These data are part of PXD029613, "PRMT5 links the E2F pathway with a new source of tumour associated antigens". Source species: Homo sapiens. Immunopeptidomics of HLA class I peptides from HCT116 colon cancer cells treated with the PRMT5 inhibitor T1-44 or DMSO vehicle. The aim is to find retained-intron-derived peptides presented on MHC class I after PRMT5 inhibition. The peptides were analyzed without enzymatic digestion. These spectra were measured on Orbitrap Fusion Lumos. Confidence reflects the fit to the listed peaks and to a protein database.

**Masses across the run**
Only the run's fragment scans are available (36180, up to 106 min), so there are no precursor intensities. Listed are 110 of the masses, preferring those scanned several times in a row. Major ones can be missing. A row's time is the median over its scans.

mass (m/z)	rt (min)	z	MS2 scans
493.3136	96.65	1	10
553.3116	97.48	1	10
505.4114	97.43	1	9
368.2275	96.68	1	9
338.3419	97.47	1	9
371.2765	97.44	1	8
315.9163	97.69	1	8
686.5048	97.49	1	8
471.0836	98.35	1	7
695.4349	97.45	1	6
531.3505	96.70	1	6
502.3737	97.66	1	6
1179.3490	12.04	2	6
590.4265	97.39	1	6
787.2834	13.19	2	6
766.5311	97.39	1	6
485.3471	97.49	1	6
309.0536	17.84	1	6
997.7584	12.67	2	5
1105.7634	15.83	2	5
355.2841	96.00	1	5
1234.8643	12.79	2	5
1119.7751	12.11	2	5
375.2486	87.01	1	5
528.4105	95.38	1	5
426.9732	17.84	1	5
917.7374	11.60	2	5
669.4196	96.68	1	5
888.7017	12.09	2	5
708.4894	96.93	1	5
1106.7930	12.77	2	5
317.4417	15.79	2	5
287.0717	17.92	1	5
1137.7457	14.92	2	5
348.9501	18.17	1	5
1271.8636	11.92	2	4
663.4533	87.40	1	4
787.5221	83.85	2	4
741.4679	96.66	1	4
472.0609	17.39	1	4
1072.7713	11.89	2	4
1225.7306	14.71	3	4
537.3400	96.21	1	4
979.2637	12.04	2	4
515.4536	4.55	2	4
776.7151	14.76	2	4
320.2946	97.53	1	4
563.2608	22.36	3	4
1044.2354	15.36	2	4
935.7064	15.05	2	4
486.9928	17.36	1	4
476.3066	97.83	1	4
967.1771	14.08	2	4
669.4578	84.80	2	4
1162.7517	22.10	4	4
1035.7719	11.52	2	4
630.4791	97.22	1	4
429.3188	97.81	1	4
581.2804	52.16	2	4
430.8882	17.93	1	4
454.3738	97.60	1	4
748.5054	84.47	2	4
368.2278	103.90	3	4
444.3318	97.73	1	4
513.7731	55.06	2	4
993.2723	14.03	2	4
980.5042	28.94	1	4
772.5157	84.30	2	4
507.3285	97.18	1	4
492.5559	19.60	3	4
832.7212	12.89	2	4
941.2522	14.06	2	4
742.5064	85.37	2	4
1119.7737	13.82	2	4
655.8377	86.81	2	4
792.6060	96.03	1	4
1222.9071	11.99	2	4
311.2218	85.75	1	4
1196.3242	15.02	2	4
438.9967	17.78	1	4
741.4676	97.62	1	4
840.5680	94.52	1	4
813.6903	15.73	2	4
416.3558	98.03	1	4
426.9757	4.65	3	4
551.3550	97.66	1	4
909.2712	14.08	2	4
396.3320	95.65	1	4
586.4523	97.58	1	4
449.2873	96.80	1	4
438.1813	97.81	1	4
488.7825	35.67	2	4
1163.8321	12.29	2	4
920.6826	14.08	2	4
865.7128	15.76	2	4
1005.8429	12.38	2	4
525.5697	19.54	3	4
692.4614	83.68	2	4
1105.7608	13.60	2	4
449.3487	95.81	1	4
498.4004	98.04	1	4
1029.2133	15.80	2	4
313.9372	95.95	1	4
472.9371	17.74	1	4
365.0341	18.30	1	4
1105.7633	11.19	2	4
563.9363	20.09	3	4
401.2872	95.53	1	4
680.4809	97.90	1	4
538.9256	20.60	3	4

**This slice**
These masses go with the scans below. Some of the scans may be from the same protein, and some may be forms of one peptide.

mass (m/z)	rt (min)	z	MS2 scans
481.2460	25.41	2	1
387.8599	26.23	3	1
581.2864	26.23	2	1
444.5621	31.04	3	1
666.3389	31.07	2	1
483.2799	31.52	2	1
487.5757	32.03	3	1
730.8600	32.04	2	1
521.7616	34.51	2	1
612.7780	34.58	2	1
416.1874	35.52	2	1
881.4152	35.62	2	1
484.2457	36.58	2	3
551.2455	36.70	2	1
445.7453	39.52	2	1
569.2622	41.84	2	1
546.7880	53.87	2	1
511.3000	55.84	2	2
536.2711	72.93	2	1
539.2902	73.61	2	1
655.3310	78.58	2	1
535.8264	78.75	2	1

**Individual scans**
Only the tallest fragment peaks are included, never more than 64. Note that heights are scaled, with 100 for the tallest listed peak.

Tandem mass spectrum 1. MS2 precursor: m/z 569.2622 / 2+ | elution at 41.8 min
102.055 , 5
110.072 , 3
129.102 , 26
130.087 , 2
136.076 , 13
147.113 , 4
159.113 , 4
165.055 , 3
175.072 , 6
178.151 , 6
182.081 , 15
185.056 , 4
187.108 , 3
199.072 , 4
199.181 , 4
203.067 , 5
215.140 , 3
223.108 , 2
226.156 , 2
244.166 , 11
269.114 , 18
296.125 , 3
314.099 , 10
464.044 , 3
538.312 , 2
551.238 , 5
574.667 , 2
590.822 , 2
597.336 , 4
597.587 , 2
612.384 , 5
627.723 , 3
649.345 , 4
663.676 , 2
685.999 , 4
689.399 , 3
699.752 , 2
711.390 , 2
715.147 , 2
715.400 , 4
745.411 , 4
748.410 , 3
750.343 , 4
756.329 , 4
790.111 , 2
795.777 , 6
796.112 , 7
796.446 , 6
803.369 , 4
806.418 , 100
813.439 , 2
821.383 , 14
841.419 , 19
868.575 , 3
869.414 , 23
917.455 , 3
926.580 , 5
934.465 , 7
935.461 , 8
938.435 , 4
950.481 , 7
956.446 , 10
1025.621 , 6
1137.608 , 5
Potential peptides: {"DSEPNRGISY": 0.99}
Peaks accounted for: y1 at 182.081 | y2 at 269.114 | y7 at 806.418 | y8 at 935.461 | b2 at 203.067 | b7 at 756.329 | b8 at 869.414 | b9 at 956.446 | y8-H2O at 917.455 | b2-H2O at 185.056 | b3-H2O at 314.099 | b9-H2O at 938.435 | a2 at 175.072 | a8 at 841.419 | int(PNRGI) at 538.312 | immonium E at 102.055 | immonium Y at 136.076

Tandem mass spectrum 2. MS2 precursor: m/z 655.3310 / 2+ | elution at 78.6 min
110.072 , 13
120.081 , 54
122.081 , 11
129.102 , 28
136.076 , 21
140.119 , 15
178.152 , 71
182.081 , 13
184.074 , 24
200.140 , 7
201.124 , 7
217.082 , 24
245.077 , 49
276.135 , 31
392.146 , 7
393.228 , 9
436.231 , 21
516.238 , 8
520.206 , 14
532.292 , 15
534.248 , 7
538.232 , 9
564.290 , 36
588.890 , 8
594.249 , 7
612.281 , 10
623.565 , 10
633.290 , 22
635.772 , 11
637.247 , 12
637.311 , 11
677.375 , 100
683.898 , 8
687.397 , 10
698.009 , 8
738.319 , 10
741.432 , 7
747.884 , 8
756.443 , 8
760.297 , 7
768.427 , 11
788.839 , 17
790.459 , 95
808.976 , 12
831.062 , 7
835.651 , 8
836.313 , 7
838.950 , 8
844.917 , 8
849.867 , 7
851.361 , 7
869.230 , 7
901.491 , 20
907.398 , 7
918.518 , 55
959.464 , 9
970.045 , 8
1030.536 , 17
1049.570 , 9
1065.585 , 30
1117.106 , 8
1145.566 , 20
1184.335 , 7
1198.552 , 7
Potential peptides: {"DEFQLLQRNF": 0.99}
Peaks accounted for: y3 at 436.231 | y4 at 564.290 | y5 at 677.375 | y6 at 790.459 | y7 at 918.518 | y8 at 1065.585 | b2 at 245.077 | b3 at 392.146 | b4 at 520.206 | b5 at 633.290 | b8 at 1030.536 | y7-NH3 at 901.491 | a2 at 217.082 | int(FQ) at 276.135 | immonium F at 120.081

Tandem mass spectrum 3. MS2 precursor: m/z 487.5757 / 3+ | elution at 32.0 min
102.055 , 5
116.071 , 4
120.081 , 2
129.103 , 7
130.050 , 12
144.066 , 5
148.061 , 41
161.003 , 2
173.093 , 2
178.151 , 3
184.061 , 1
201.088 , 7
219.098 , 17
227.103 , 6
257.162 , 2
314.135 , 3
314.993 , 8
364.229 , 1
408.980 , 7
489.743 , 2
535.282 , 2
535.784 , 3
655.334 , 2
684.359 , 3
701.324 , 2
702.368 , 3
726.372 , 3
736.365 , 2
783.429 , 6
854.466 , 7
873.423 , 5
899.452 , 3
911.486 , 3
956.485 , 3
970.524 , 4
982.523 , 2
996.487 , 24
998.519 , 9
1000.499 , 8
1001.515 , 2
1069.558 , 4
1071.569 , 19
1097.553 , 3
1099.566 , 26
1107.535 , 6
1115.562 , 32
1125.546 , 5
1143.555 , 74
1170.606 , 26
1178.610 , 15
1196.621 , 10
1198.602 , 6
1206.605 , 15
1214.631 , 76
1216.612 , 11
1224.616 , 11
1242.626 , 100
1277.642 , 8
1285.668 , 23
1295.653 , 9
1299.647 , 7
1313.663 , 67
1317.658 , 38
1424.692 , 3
Potential peptides: {"[+42.0106]-TTSQKHRDFVAE": 0.99}
Peaks accounted for: y1 at 148.061 | y2 at 219.098 | y6 at 736.365 | y7 at 873.423 | y8 at 1001.515 | y10 at 1216.612 | y11 at 1317.658 | b1 at 144.066 | b8 at 996.487 | b9 at 1143.555 | b10 at 1242.626 | b11 at 1313.663 | y1-H2O at 130.050 | y2-H2O at 201.088 | y10-H2O at 1198.602 | y11-H2O at 1299.647 | b2-H2O at 227.103 | b3-H2O at 314.135 | b8-H2O 2+ at 489.743 | b9-H2O at 1125.546 | b10-H2O at 1224.616 | b11-H2O at 1295.653 | a1 at 116.071 | a9 at 1115.562 | a10 at 1214.631 | a11 at 1285.668 | int(QK) at 257.162 | immonium E at 102.055 | immonium F at 120.081

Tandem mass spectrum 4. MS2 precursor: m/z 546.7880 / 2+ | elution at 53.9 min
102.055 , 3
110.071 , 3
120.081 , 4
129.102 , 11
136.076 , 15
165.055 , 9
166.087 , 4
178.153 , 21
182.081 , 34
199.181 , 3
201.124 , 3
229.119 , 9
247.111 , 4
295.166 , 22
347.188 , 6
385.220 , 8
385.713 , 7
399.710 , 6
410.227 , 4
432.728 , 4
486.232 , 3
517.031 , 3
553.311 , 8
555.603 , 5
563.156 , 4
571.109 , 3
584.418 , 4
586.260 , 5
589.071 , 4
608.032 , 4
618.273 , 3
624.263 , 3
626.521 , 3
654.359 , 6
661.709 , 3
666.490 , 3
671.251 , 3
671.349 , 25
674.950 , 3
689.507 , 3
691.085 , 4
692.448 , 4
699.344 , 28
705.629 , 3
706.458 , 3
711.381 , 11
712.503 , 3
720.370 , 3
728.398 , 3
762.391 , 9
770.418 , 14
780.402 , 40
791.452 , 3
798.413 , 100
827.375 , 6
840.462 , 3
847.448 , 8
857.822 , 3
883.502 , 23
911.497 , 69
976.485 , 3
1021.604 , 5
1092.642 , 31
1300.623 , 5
Potential peptides: {"RLDPATGSLY": 0.99}
Peaks accounted for: y1 at 182.081 | y2 at 295.166 | b3 at 385.220 | b5 at 553.311 | b6 at 654.359 | b7 at 711.381 | b8 at 798.413 | b8 2+ at 399.710 | b9 at 911.497 | b7-H2O 2+ at 347.188 | b8-H2O at 780.402 | a8 at 770.418 | a9 at 883.502 | int(SL) at 201.124 | int(LD) at 229.119 | immonium Y at 136.076

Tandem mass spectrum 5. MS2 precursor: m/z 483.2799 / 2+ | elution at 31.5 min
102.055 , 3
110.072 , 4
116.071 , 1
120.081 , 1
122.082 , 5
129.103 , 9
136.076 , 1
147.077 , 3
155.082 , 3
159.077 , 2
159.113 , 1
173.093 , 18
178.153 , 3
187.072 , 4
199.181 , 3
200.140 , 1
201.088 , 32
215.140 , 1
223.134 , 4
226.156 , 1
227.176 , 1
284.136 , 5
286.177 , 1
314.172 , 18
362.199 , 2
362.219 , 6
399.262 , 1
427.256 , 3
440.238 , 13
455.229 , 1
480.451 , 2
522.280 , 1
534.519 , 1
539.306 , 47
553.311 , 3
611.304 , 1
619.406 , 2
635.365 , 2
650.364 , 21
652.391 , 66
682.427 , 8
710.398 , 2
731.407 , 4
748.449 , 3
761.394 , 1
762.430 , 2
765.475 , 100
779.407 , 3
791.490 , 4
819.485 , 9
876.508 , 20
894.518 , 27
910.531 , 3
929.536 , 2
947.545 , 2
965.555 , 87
Potential peptides: {"AELLVRHGA": 0.99}
Peaks accounted for: y2 at 147.077 | y3 at 284.136 | y4 at 440.238 | y5 at 539.306 | y6 at 652.391 | y7 at 765.475 | y8 at 894.518 | b2 at 201.088 | b3 at 314.172 | b4 at 427.256 | b6 at 682.427 | b7 at 819.485 | b8 at 876.508 | y5-NH3 at 522.280 | y6-NH3 at 635.365 | y7-NH3 at 748.449 | a2 at 173.093 | a3 at 286.177 | a4 at 399.262 | a7 at 791.490 | prec at 965.555 | int(LL-CO) at 199.181 | int(LL) at 227.176 | immonium E at 102.055 | immonium H at 110.072

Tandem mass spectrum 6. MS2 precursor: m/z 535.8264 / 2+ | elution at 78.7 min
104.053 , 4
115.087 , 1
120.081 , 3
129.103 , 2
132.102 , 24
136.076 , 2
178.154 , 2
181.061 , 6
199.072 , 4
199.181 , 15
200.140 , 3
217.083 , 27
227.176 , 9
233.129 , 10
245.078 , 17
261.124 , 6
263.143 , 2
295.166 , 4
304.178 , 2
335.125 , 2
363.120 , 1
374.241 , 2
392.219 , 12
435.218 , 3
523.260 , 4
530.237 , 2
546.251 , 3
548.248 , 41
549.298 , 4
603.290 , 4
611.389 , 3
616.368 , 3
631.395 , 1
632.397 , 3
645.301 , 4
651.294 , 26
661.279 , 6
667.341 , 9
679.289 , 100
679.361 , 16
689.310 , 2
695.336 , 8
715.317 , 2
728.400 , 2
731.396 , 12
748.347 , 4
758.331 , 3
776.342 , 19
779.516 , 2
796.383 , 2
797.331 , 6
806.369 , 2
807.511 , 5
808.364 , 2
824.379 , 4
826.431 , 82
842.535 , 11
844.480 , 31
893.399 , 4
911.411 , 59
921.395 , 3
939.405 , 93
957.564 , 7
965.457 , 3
Potential peptides: {"LLIDELNKL": 0.90}
Peaks accounted for: y1 at 132.102 | y3 at 374.241 | y5 at 616.368 | y6 at 731.396 | y7 at 844.480 | y8 at 957.564 | b2 at 227.176 | a2 at 199.181
Likely co-fragmented peptide: DEFRMPYL (2+), giving b2 at 245.078 | y2 at 295.166 | y3 at 392.219 | y4 at 523.260 | b4 at 548.248 | b5 at 679.289 | y5 at 679.361 | b6 at 776.342 | y6 at 826.431 | b7 at 939.405

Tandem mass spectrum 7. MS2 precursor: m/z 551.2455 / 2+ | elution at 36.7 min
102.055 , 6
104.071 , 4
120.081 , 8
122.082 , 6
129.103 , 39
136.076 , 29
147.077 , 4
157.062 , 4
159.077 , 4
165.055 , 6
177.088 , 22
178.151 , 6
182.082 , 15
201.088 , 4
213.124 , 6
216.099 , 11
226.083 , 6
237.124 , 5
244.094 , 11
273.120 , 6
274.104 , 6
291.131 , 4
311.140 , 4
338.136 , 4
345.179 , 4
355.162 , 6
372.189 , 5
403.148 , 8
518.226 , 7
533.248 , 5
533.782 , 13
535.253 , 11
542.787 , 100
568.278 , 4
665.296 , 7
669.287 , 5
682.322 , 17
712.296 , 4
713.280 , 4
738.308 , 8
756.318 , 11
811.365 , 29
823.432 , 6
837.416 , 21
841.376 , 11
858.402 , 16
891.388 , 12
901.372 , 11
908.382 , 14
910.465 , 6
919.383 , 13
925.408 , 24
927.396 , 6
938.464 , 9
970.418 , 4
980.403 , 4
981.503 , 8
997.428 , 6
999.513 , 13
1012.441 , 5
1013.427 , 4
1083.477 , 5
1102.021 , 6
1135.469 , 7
Potential peptides: {"NEKYFENSA": 0.99}
Peaks accounted for: y2 at 177.088 | y3 at 291.131 | y7 at 858.402 | b2 at 244.094 | b3 at 372.189 | b4 at 535.253 | b5 at 682.322 | b6 at 811.365 | b7 at 925.408 | b8 at 1012.441 | y2-H2O at 159.077 | y3-H2O at 273.120 | y3-NH3 at 274.104 | y4-NH3 at 403.148 | y6-H2O at 712.296 | y6-NH3 at 713.280 | y7-NH3 at 841.376 | y8-NH3 at 970.418 | b2-H2O at 226.083 | b3-NH3 at 355.162 | b4-NH3 at 518.226 | b5-NH3 at 665.296 | b7-NH3 at 908.382 | a2 at 216.099 | int(YF) at 311.140 | int(EKYF) at 568.278 | immonium E at 102.055 | immonium F at 120.081 | immonium Y at 136.076

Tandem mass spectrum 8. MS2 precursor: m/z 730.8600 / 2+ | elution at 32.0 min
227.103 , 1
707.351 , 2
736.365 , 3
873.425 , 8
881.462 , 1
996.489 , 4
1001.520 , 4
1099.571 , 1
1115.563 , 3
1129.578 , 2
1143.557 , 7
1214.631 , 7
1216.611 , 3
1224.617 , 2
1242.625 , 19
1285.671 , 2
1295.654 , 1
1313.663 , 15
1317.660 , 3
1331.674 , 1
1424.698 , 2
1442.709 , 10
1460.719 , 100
The same neutral mass as scan 3, in a different charge state and at about the same time. Shared peaks include that scan's b9, b10, b11, y6, y7, y8, y10 and y11.
Potential peptides: {"[+42.0106]-TTSQKHRDFVAE": 0.99}
Peaks accounted for: y6 at 736.365 | y7 at 873.425 | y8 at 1001.520 | y9 at 1129.578 | y10 at 1216.611 | y11 at 1317.660 | b7 at 881.462 | b8 at 996.489 | b9 at 1143.557 | b10 at 1242.625 | b11 at 1313.663 | b2-H2O at 227.103 | b6-H2O at 707.351 | b10-H2O at 1224.617 | b11-H2O at 1295.654 | a9 at 1115.563 | a10 at 1214.631 | a11 at 1285.671 | prec at 1460.719

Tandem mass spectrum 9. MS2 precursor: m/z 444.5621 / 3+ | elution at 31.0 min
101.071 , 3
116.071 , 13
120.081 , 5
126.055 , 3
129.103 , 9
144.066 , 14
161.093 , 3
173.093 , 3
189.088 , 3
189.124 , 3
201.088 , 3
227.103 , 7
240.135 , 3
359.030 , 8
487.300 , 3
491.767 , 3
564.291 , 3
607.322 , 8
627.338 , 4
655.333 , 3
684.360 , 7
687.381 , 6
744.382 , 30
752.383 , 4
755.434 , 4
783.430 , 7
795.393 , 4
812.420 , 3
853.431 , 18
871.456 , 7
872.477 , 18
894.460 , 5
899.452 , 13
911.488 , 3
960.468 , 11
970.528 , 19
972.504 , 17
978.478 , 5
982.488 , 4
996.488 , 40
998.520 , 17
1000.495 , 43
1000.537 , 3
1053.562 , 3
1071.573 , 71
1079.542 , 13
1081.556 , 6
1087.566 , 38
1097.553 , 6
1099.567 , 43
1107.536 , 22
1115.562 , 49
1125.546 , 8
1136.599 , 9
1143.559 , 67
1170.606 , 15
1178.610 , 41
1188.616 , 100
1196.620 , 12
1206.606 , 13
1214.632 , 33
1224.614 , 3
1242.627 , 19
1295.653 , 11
Against scan 3, this peptide measures about 129.04 Da lighter. Shared peaks include that scan's b1, b8, b9 and b10. Shifted by that mass: scan 3's y6 to 607.322 (y5 here), y7 to 744.382 (y6 here), y8 to 872.477 (y7 here), y10 to 1087.566 (y9 here), y11 to 1188.616 (y10 here).
Potential peptides: {"[+42.0106]-TTSQKHRDFVA": 0.99}
Peaks accounted for: y2 at 189.124 | y5 at 607.322 | y6 at 744.382 | y7 at 872.477 | y8 at 1000.537 | y9 at 1087.566 | y10 at 1188.616 | b1 at 144.066 | b8 at 996.488 | b9 at 1143.559 | b10 at 1242.627 | y8-H2O 2+ at 491.767 | y10-H2O at 1170.606 | b2-H2O at 227.103 | b8-H2O at 978.478 | b9-H2O at 1125.546 | b10-H2O at 1224.614 | a1 at 116.071 | a9 at 1115.562 | a10 at 1214.632 | int(TS-CO) at 161.093 | int(TS) at 189.088 | immonium Q at 101.071 | immonium F at 120.081

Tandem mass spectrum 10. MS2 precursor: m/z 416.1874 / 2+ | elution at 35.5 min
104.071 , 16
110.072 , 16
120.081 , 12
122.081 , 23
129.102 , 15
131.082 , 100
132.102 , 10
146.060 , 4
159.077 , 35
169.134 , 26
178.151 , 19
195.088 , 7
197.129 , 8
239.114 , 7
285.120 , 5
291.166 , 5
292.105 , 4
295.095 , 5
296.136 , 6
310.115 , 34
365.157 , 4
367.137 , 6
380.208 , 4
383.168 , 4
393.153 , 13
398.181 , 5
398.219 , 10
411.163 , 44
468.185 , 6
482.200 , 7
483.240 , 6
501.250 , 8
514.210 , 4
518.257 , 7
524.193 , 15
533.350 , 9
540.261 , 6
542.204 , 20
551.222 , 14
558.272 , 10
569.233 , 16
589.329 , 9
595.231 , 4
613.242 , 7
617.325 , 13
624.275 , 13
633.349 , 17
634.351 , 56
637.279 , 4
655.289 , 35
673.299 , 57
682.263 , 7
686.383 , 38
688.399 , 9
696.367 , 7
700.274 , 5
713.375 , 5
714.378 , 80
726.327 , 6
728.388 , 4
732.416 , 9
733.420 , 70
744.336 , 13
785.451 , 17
Potential peptides: {"SADGHTML": 0.99}
Peaks accounted for: y1 at 132.102 | y4 at 501.250 | y5 at 558.272 | y6 at 673.299 | y7 at 744.336 | b2 at 159.077 | b5 at 468.185 | b6 at 569.233 | b6 2+ at 285.120 | b7 at 700.274 | y4-H2O at 483.240 | y5-H2O at 540.261 | y6-H2O at 655.289 | y7-H2O at 726.327 | b6-H2O at 551.222 | b7-H2O at 682.263 | a2 at 131.082 | int(GHT) at 296.136 | int(DGH) at 310.115 | int(DGHT) at 411.163 | immonium H at 110.072

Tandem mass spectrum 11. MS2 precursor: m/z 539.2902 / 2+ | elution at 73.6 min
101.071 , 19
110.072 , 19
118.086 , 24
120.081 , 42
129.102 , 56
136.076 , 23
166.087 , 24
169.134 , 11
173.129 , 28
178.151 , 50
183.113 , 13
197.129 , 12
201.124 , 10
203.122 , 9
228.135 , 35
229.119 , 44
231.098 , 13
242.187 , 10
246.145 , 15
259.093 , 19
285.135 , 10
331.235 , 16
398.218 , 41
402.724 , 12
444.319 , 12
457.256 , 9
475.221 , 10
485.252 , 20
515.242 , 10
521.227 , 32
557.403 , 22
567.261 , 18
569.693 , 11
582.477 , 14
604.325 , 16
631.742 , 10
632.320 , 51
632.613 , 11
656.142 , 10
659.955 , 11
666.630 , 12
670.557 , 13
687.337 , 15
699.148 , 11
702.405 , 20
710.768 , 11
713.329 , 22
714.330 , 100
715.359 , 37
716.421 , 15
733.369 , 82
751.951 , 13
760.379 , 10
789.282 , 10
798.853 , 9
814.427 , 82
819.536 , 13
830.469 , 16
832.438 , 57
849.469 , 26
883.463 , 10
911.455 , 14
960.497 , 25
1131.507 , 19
Potential peptides: {"SIFHFTVQV": 0.99}
Peaks accounted for: y1 at 118.086 | y2 at 246.145 | b2 at 201.124 | b4 at 485.252 | b5 at 632.320 | b6 at 733.369 | b7 at 832.438 | b8 at 960.497 | y2-H2O at 228.135 | y2-NH3 at 229.119 | b2-H2O at 183.113 | b6-H2O at 715.359 | b7-H2O at 814.427 | a2 at 173.129 | a4 at 457.256 | a5 at 604.325 | int(IFH) at 398.218 | immonium Q at 101.071 | immonium H at 110.072 | immonium F at 120.081

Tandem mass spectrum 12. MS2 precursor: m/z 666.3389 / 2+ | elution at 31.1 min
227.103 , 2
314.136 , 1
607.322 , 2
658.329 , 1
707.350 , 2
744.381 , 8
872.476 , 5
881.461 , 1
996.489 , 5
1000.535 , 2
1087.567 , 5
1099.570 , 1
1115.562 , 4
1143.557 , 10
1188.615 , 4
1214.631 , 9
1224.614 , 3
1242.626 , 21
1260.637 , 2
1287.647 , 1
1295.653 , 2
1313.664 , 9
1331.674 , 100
Same neutral mass as scan 9, at another charge and at about the same time. Recurring here: scan 9's b9, b10, y5, y6, y7, y8, y9 and y10.
Potential peptides: {"[+42.0106]-TTSQKHRDFVA": 0.99}
Peaks accounted for: y5 at 607.322 | y6 at 744.381 | y7 at 872.476 | y8 at 1000.535 | y9 at 1087.567 | y10 at 1188.615 | b7 at 881.461 | b8 at 996.489 | b9 at 1143.557 | b10 at 1242.626 | b2-H2O at 227.103 | b3-H2O at 314.136 | b6-H2O at 707.350 | b10-H2O at 1224.614 | a9 at 1115.562 | a10 at 1214.631 | prec at 1331.674

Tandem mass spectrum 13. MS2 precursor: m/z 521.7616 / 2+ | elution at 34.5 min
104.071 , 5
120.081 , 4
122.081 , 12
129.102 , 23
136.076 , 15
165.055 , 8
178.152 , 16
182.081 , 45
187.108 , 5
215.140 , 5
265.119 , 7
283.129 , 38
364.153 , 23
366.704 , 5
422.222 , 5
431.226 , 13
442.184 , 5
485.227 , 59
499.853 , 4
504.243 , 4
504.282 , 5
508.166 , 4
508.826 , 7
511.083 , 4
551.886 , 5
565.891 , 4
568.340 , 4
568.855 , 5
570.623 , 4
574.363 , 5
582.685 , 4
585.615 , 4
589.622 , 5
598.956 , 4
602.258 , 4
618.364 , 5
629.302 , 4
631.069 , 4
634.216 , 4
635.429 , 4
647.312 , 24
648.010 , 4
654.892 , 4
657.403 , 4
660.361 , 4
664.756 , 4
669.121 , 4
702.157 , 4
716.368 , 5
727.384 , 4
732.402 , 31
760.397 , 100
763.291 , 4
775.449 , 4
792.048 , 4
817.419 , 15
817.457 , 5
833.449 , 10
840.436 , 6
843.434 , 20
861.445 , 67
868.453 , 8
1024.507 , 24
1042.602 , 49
Potential peptides: {"SSQRSTLTY": 0.98}
Peaks accounted for: y1 at 182.081 | y2 at 283.129 | y7 at 868.453 | b6 at 647.312 | b7 at 760.397 | b8 at 861.445 | b8 2+ at 431.226 | y2-H2O at 265.119 | b6-H2O at 629.302 | b8-H2O at 843.434 | b8-H2O 2+ at 422.222 | a7 at 732.402 | a8 at 833.449 | int(TL) at 215.140 | immonium Y at 136.076

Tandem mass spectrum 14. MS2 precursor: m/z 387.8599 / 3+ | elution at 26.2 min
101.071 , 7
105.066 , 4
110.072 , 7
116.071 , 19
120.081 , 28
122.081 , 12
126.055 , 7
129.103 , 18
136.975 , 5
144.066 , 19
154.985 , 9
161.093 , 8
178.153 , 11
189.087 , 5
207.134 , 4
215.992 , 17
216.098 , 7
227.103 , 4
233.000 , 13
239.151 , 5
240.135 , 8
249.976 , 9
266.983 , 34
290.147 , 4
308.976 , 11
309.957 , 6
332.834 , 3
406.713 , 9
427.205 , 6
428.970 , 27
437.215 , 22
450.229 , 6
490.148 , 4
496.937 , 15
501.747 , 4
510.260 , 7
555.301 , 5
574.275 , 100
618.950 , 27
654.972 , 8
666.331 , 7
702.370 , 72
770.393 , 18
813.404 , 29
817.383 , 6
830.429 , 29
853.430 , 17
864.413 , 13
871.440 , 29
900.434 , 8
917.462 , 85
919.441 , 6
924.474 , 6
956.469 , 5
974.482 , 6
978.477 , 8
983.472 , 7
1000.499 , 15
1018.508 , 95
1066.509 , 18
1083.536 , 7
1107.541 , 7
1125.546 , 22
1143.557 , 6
Compared with scan 12, this peptide measures about 170.11 Da lighter. Moved by the same mass: scan 12's y5 to 437.215 (y3 here), y6 to 574.275 (y4 here), y7 to 702.370 (y5 here), y8 to 830.429 (y6 here), y9 to 917.462 (y7 here).
Potential peptides: {"[+42.0106]-TTSQKHRDF": 0.99}
Peaks accounted for: y3 at 437.215 | y4 at 574.275 | y5 at 702.370 | y6 at 830.429 | y7 at 917.462 | y8 at 1018.508 | b1 at 144.066 | y6-NH3 at 813.404 | y6-H2O 2+ at 406.713 | y7-NH3 at 900.434 | y7-H2O 2+ at 450.229 | y8-H2O at 1000.499 | b2-H2O at 227.103 | b8-H2O at 978.477 | a1 at 116.071 | int(TS-CO) at 161.093 | int(TS) at 189.087 | int(SQ) at 216.098 | immonium Q at 101.071 | immonium H at 110.072 | immonium F at 120.081

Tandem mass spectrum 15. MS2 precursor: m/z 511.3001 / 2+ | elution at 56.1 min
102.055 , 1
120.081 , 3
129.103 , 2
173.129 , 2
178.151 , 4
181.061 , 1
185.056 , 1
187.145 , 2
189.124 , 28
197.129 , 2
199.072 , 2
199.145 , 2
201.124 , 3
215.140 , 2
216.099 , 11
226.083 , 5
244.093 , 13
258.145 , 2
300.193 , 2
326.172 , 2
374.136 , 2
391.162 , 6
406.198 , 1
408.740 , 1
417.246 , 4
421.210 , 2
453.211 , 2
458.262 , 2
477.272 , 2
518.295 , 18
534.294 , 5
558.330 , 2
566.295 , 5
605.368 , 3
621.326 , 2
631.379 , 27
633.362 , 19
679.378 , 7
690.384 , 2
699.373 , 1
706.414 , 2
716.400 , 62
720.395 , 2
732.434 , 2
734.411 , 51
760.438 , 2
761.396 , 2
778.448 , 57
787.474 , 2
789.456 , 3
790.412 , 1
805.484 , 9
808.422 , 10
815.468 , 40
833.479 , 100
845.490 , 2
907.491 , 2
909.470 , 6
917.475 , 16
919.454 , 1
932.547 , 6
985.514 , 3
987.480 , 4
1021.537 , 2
Potential peptides: {"KEYLVTVVA": 0.99}
Peaks accounted for: y2 at 189.124 | b2 at 258.145 | b3 at 421.210 | b4 at 534.294 | b5 at 633.362 | b6 at 734.411 | b7 at 833.479 | b7 2+ at 417.246 | b8 at 932.547 | b6-H2O at 716.400 | b7-H2O at 815.468 | b8-NH3 2+ at 458.262 | a5 at 605.368 | a6 at 706.414 | a7 at 805.484 | int(VT-CO) at 173.129 | int(VV) at 199.145 | int(VT) at 201.124 | int(VTV) at 300.193 | int(EYL) at 406.198 | int(YLVT) at 477.272 | immonium E at 102.055
Likely co-fragmented peptide: NEFLTREL (2+), giving b2 at 244.093 | b3 at 391.162 | y4 at 518.295 | y5 at 631.379 | b6 at 761.396 | y6 at 778.448 | y7 at 907.491

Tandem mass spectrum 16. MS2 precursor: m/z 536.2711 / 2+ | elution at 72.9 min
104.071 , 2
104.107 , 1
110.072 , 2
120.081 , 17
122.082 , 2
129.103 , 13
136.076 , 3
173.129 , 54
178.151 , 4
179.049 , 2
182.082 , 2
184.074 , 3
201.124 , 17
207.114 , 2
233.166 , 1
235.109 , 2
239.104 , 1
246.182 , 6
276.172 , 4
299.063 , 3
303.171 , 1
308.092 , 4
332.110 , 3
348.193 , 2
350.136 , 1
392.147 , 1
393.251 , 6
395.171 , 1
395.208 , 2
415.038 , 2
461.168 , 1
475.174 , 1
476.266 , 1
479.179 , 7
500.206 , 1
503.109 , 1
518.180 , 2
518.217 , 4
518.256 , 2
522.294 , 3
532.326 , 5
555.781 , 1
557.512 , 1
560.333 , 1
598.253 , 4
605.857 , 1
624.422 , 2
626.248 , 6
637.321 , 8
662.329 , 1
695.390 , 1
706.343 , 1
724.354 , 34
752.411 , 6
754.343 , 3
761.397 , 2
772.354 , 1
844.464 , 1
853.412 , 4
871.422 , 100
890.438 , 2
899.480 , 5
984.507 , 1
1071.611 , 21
Potential peptides: {"SLFSDEFKV": 0.99}
Peaks accounted for: y2 at 246.182 | y3 at 393.251 | y4 at 522.294 | y5 at 637.321 | y6 at 724.354 | y7 at 871.422 | y8 at 984.507 | b2 at 201.124 | b3 at 348.193 | y6-H2O at 706.343 | y7-H2O at 853.412 | a2 at 173.129 | int(FS-CO) at 207.114 | int(FS) at 235.109 | int(FK) at 276.172 | int(SDE) at 332.110 | int(FSD) at 350.136 | int(DEF) at 392.147 | int(FSDE) at 479.179 | immonium F at 120.081

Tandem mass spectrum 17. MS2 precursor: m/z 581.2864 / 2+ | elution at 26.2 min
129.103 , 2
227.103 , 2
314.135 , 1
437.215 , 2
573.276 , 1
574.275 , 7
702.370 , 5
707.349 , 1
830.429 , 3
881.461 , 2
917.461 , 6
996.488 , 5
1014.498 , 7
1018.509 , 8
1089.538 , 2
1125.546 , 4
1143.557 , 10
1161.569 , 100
The same neutral mass as scan 14, at another charge and at about the same time. Recurring here: scan 14's y3, y4, y5, y6, y7 and y8.
Potential peptides: {"[+42.0106]-TTSQKHRDF": 0.99}
Peaks accounted for: y3 at 437.215 | y4 at 574.275 | y5 at 702.370 | y6 at 830.429 | y7 at 917.461 | y8 at 1018.509 | b7 at 881.461 | b8 at 996.488 | b2-H2O at 227.103 | b3-H2O at 314.135 | b6-H2O at 707.349 | prec at 1161.569

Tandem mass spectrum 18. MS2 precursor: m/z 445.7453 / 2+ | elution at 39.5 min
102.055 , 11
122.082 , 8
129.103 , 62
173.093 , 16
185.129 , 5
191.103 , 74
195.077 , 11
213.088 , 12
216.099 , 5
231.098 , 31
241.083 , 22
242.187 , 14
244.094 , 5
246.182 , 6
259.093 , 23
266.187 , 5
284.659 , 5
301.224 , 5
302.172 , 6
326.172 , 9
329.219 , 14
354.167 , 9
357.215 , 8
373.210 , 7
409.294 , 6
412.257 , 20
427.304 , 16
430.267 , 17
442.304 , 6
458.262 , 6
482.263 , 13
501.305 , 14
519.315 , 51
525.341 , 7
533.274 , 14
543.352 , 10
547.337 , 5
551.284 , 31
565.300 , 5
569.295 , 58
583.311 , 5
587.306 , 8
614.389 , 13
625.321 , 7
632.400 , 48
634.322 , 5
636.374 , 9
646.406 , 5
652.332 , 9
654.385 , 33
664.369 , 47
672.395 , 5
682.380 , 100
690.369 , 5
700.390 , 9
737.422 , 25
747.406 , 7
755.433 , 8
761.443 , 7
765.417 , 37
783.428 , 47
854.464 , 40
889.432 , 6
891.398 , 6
Potential peptides: {"EEIKSLTA": 0.99}
Peaks accounted for: y2 at 191.103 | y5 at 519.315 | y6 at 632.400 | y7 at 761.443 | b2 at 259.093 | b5 at 587.306 | b6 at 700.390 | y2-H2O at 173.093 | y4-H2O at 373.210 | y5-H2O at 501.305 | y6-H2O at 614.389 | b2-H2O at 241.083 | b3-H2O at 354.167 | b4-H2O at 482.263 | b5-H2O at 569.295 | b6-H2O at 682.380 | b7-H2O at 783.428 | a1 at 102.055 | a2 at 231.098 | a6 at 672.395 | int(IK) at 242.187 | int(SLT) at 302.172 | int(IKS) at 329.219 | int(KSLT) at 430.267 | int(IKSL) at 442.304 | int(EIKS) at 458.262

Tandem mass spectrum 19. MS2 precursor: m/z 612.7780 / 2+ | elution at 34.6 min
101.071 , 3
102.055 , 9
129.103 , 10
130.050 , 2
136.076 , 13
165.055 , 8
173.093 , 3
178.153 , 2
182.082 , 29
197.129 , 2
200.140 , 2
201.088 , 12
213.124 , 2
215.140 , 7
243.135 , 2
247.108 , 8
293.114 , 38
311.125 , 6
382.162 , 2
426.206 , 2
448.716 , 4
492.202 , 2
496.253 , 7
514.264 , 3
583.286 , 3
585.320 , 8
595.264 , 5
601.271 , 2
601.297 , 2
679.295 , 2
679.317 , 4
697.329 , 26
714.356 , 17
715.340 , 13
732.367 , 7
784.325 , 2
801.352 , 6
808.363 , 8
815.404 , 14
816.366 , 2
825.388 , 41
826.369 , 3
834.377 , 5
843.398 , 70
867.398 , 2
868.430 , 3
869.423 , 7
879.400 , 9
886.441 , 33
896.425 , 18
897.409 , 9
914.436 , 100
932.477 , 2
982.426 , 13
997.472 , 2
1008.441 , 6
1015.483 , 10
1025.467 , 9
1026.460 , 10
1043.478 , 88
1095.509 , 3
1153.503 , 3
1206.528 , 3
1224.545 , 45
Potential peptides: {"ELDRSNQAEY": 0.99}
Peaks accounted for: y1 at 182.082 | y2 at 311.125 | y3 at 382.162 | y7 at 867.398 | y8 at 982.426 | y9 at 1095.509 | b2 at 243.135 | b4 at 514.264 | b5 at 601.297 | b6 at 715.340 | b7 at 843.398 | b8 at 914.436 | b9 at 1043.478 | y2-H2O at 293.114 | b4-H2O at 496.253 | b5-H2O at 583.286 | b6-H2O at 697.329 | b7-H2O at 825.388 | b7-NH3 at 826.369 | b8-H2O at 896.425 | b8-NH3 at 897.409 | b8-H2O 2+ at 448.716 | b9-H2O at 1025.467 | b9-NH3 at 1026.460 | a1 at 102.055 | a2 at 215.140 | a7 at 815.404 | a8 at 886.441 | a9 at 1015.483 | int(AE-CO) at 173.093 | int(AE) at 201.088 | immonium Q at 101.071 | immonium Y at 136.076

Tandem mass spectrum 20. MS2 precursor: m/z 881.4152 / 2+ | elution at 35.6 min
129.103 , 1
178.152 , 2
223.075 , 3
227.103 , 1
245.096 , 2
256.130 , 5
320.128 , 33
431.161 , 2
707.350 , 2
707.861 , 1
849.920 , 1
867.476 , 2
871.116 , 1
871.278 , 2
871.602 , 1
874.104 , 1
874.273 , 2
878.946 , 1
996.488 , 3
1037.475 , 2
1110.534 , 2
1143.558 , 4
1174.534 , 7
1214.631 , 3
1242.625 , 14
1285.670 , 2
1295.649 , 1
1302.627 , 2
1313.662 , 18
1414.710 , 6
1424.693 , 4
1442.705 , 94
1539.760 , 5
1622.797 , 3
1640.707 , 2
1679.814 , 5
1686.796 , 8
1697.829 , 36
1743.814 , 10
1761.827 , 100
Relative to scan 8, this peptide measures about 301.11 Da heavier. Recurring here: that scan's b8, b9, b10 and b11. Shifted by that mass: scan 8's y6 to 1037.475 (y9 here), y7 to 1174.534 (y10 here), y8 to 1302.627 (y11 here).
Potential peptides: {"[+42.0106]-TTSQKHRDFVAEPM[+15.9949]G": 0.99}
Peaks accounted for: y2 at 223.075 | y3 at 320.128 | y9 at 1037.475 | y10 at 1174.534 | y11 at 1302.627 | b8 at 996.488 | b9 at 1143.558 | b10 at 1242.625 | b11 at 1313.662 | b12 at 1442.705 | b13 at 1539.760 | b14 at 1686.796 | y3-CH4SO at 256.130 | y4-H2O at 431.161 | y10-CH4SO at 1110.534 | b2-H2O at 227.103 | b6-H2O at 707.350 | b11-H2O at 1295.649 | b12-H2O at 1424.693 | b14-CH4SO at 1622.797 | a10 at 1214.631 | a11 at 1285.670 | a12 at 1414.710 | prec at 1761.827 | int(PM[+15.9949]) at 245.096

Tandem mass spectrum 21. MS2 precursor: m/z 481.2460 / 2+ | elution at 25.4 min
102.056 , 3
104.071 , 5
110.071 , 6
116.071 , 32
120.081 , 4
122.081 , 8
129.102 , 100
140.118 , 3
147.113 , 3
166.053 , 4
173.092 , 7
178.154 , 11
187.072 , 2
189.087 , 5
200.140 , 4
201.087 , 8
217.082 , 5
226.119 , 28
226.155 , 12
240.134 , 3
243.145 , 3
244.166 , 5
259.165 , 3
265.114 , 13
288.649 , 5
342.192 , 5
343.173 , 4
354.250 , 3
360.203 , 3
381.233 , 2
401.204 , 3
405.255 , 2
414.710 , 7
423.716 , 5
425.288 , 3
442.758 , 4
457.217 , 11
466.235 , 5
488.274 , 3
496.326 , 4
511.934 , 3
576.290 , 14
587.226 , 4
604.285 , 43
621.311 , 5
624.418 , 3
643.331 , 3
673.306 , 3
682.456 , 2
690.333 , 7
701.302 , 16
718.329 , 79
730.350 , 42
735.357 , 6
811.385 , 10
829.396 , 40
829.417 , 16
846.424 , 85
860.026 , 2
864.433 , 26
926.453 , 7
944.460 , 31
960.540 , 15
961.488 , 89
Potential peptides: {"GERGGFNKP": 0.99}
Peaks accounted for: y1 at 116.071 | y2 at 244.166 | b2 at 187.072 | b3 at 343.173 | b5 at 457.217 | b6 at 604.285 | b7 at 718.329 | b8 at 846.424 | b8 2+ at 423.716 | y2-H2O at 226.155 | b7-NH3 at 701.302 | b8-NH3 at 829.396 | b8-H2O 2+ at 414.710 | a6 at 576.290 | a7 at 690.333 | prec at 961.488 | immonium E at 102.056 | immonium F at 120.081

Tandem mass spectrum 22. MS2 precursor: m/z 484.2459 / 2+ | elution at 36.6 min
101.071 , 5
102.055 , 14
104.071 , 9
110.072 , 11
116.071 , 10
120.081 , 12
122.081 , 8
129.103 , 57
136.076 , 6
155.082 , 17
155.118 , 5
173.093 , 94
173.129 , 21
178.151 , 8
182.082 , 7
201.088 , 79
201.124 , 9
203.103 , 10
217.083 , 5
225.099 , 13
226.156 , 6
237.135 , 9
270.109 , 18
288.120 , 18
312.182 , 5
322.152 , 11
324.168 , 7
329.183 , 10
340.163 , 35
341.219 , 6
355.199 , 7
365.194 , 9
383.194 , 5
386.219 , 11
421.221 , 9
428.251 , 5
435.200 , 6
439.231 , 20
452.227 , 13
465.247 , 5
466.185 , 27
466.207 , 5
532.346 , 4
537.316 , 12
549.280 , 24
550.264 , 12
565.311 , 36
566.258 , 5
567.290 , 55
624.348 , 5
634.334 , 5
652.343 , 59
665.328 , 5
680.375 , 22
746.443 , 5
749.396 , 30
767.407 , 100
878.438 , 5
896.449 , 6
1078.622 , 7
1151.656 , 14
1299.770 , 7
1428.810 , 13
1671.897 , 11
Potential peptides: {"AESIQVHSP": 0.99}
Peaks accounted for: y1 at 116.071 | y2 at 203.103 | y3 at 340.163 | y4 at 439.231 | y5 at 567.290 | y6 at 680.375 | y7 at 767.407 | y8 at 896.449 | b2 at 201.088 | b3 at 288.120 | y3-H2O at 322.152 | y4-H2O at 421.221 | y5-H2O at 549.280 | y5-NH3 at 550.264 | y7-H2O at 749.396 | y8-H2O at 878.438 | b3-H2O at 270.109 | a2 at 173.093 | int(SI-CO) at 173.129 | int(SI) at 201.124 | int(ES) at 217.083 | int(HS) at 225.099 | int(VH) at 237.135 | int(VHS) at 324.168 | int(SIQ) at 329.183 | int(IQV) at 341.219 | int(QVH) at 365.194 | int(SIQV) at 428.251 | int(QVHS) at 452.227 | immonium Q at 101.071 | immonium E at 102.055 | immonium H at 110.072

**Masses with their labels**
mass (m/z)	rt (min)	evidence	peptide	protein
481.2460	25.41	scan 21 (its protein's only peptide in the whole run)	GERGGFNKP	EWSR1 (rests on one peptide)
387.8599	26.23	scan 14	[+42.0106]-TTSQKHRDF	BANF1
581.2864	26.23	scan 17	[+42.0106]-TTSQKHRDF	BANF1
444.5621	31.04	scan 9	[+42.0106]-TTSQKHRDFVA	BANF1
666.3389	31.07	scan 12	[+42.0106]-TTSQKHRDFVA	BANF1
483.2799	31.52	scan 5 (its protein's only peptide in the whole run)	AELLVRHGA	TNKS (rests on one peptide)
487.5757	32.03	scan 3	[+42.0106]-TTSQKHRDFVAE	BANF1
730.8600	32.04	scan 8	[+42.0106]-TTSQKHRDFVAE	BANF1
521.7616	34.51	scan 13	SSQRSTLTY	PKP4
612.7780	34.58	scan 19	ELDRSNQAEY	FAT1
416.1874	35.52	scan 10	SADGHTML	TBL3
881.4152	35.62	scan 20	[+42.0106]-TTSQKHRDFVAEPM[+15.9949]G	BANF1
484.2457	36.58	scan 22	AESIQVHSP	FAT1
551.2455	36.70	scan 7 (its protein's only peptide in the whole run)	NEKYFENSA	CEP295 (rests on one peptide)
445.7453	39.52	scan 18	EEIKSLTA	RARS1
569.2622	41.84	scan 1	DSEPNRGISY	FAT1
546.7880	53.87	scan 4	RLDPATGSLY	FAT1
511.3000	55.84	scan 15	KEYLVTVVA	FAT1
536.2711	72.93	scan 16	SLFSDEFKV	ADAM10
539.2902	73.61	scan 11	SIFHFTVQV	FAT1
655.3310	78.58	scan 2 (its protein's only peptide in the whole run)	DEFQLLQRNF	ARL2BP (rests on one peptide)
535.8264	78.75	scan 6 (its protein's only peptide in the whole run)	LLIDELNKL	ANLN (rests on one peptide)

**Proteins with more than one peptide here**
- Scans 1, 4, 11, 15, 19 and 22: 6 peptides of Protocadherin Fat 1 (FAT1, Q14517). These scans cover residues 1506-1515, 1624-1633, 1841-1849, 2148-2156, 2192-2200 and 2311-2320 of its 4588 residues.
- Scans 3, 8, 9, 12, 14, 17 and 20: 4 peptides of Barrier-to-autointegration factor (BANF1, O75531). These scans cover residues 2-16 of its 89 residues.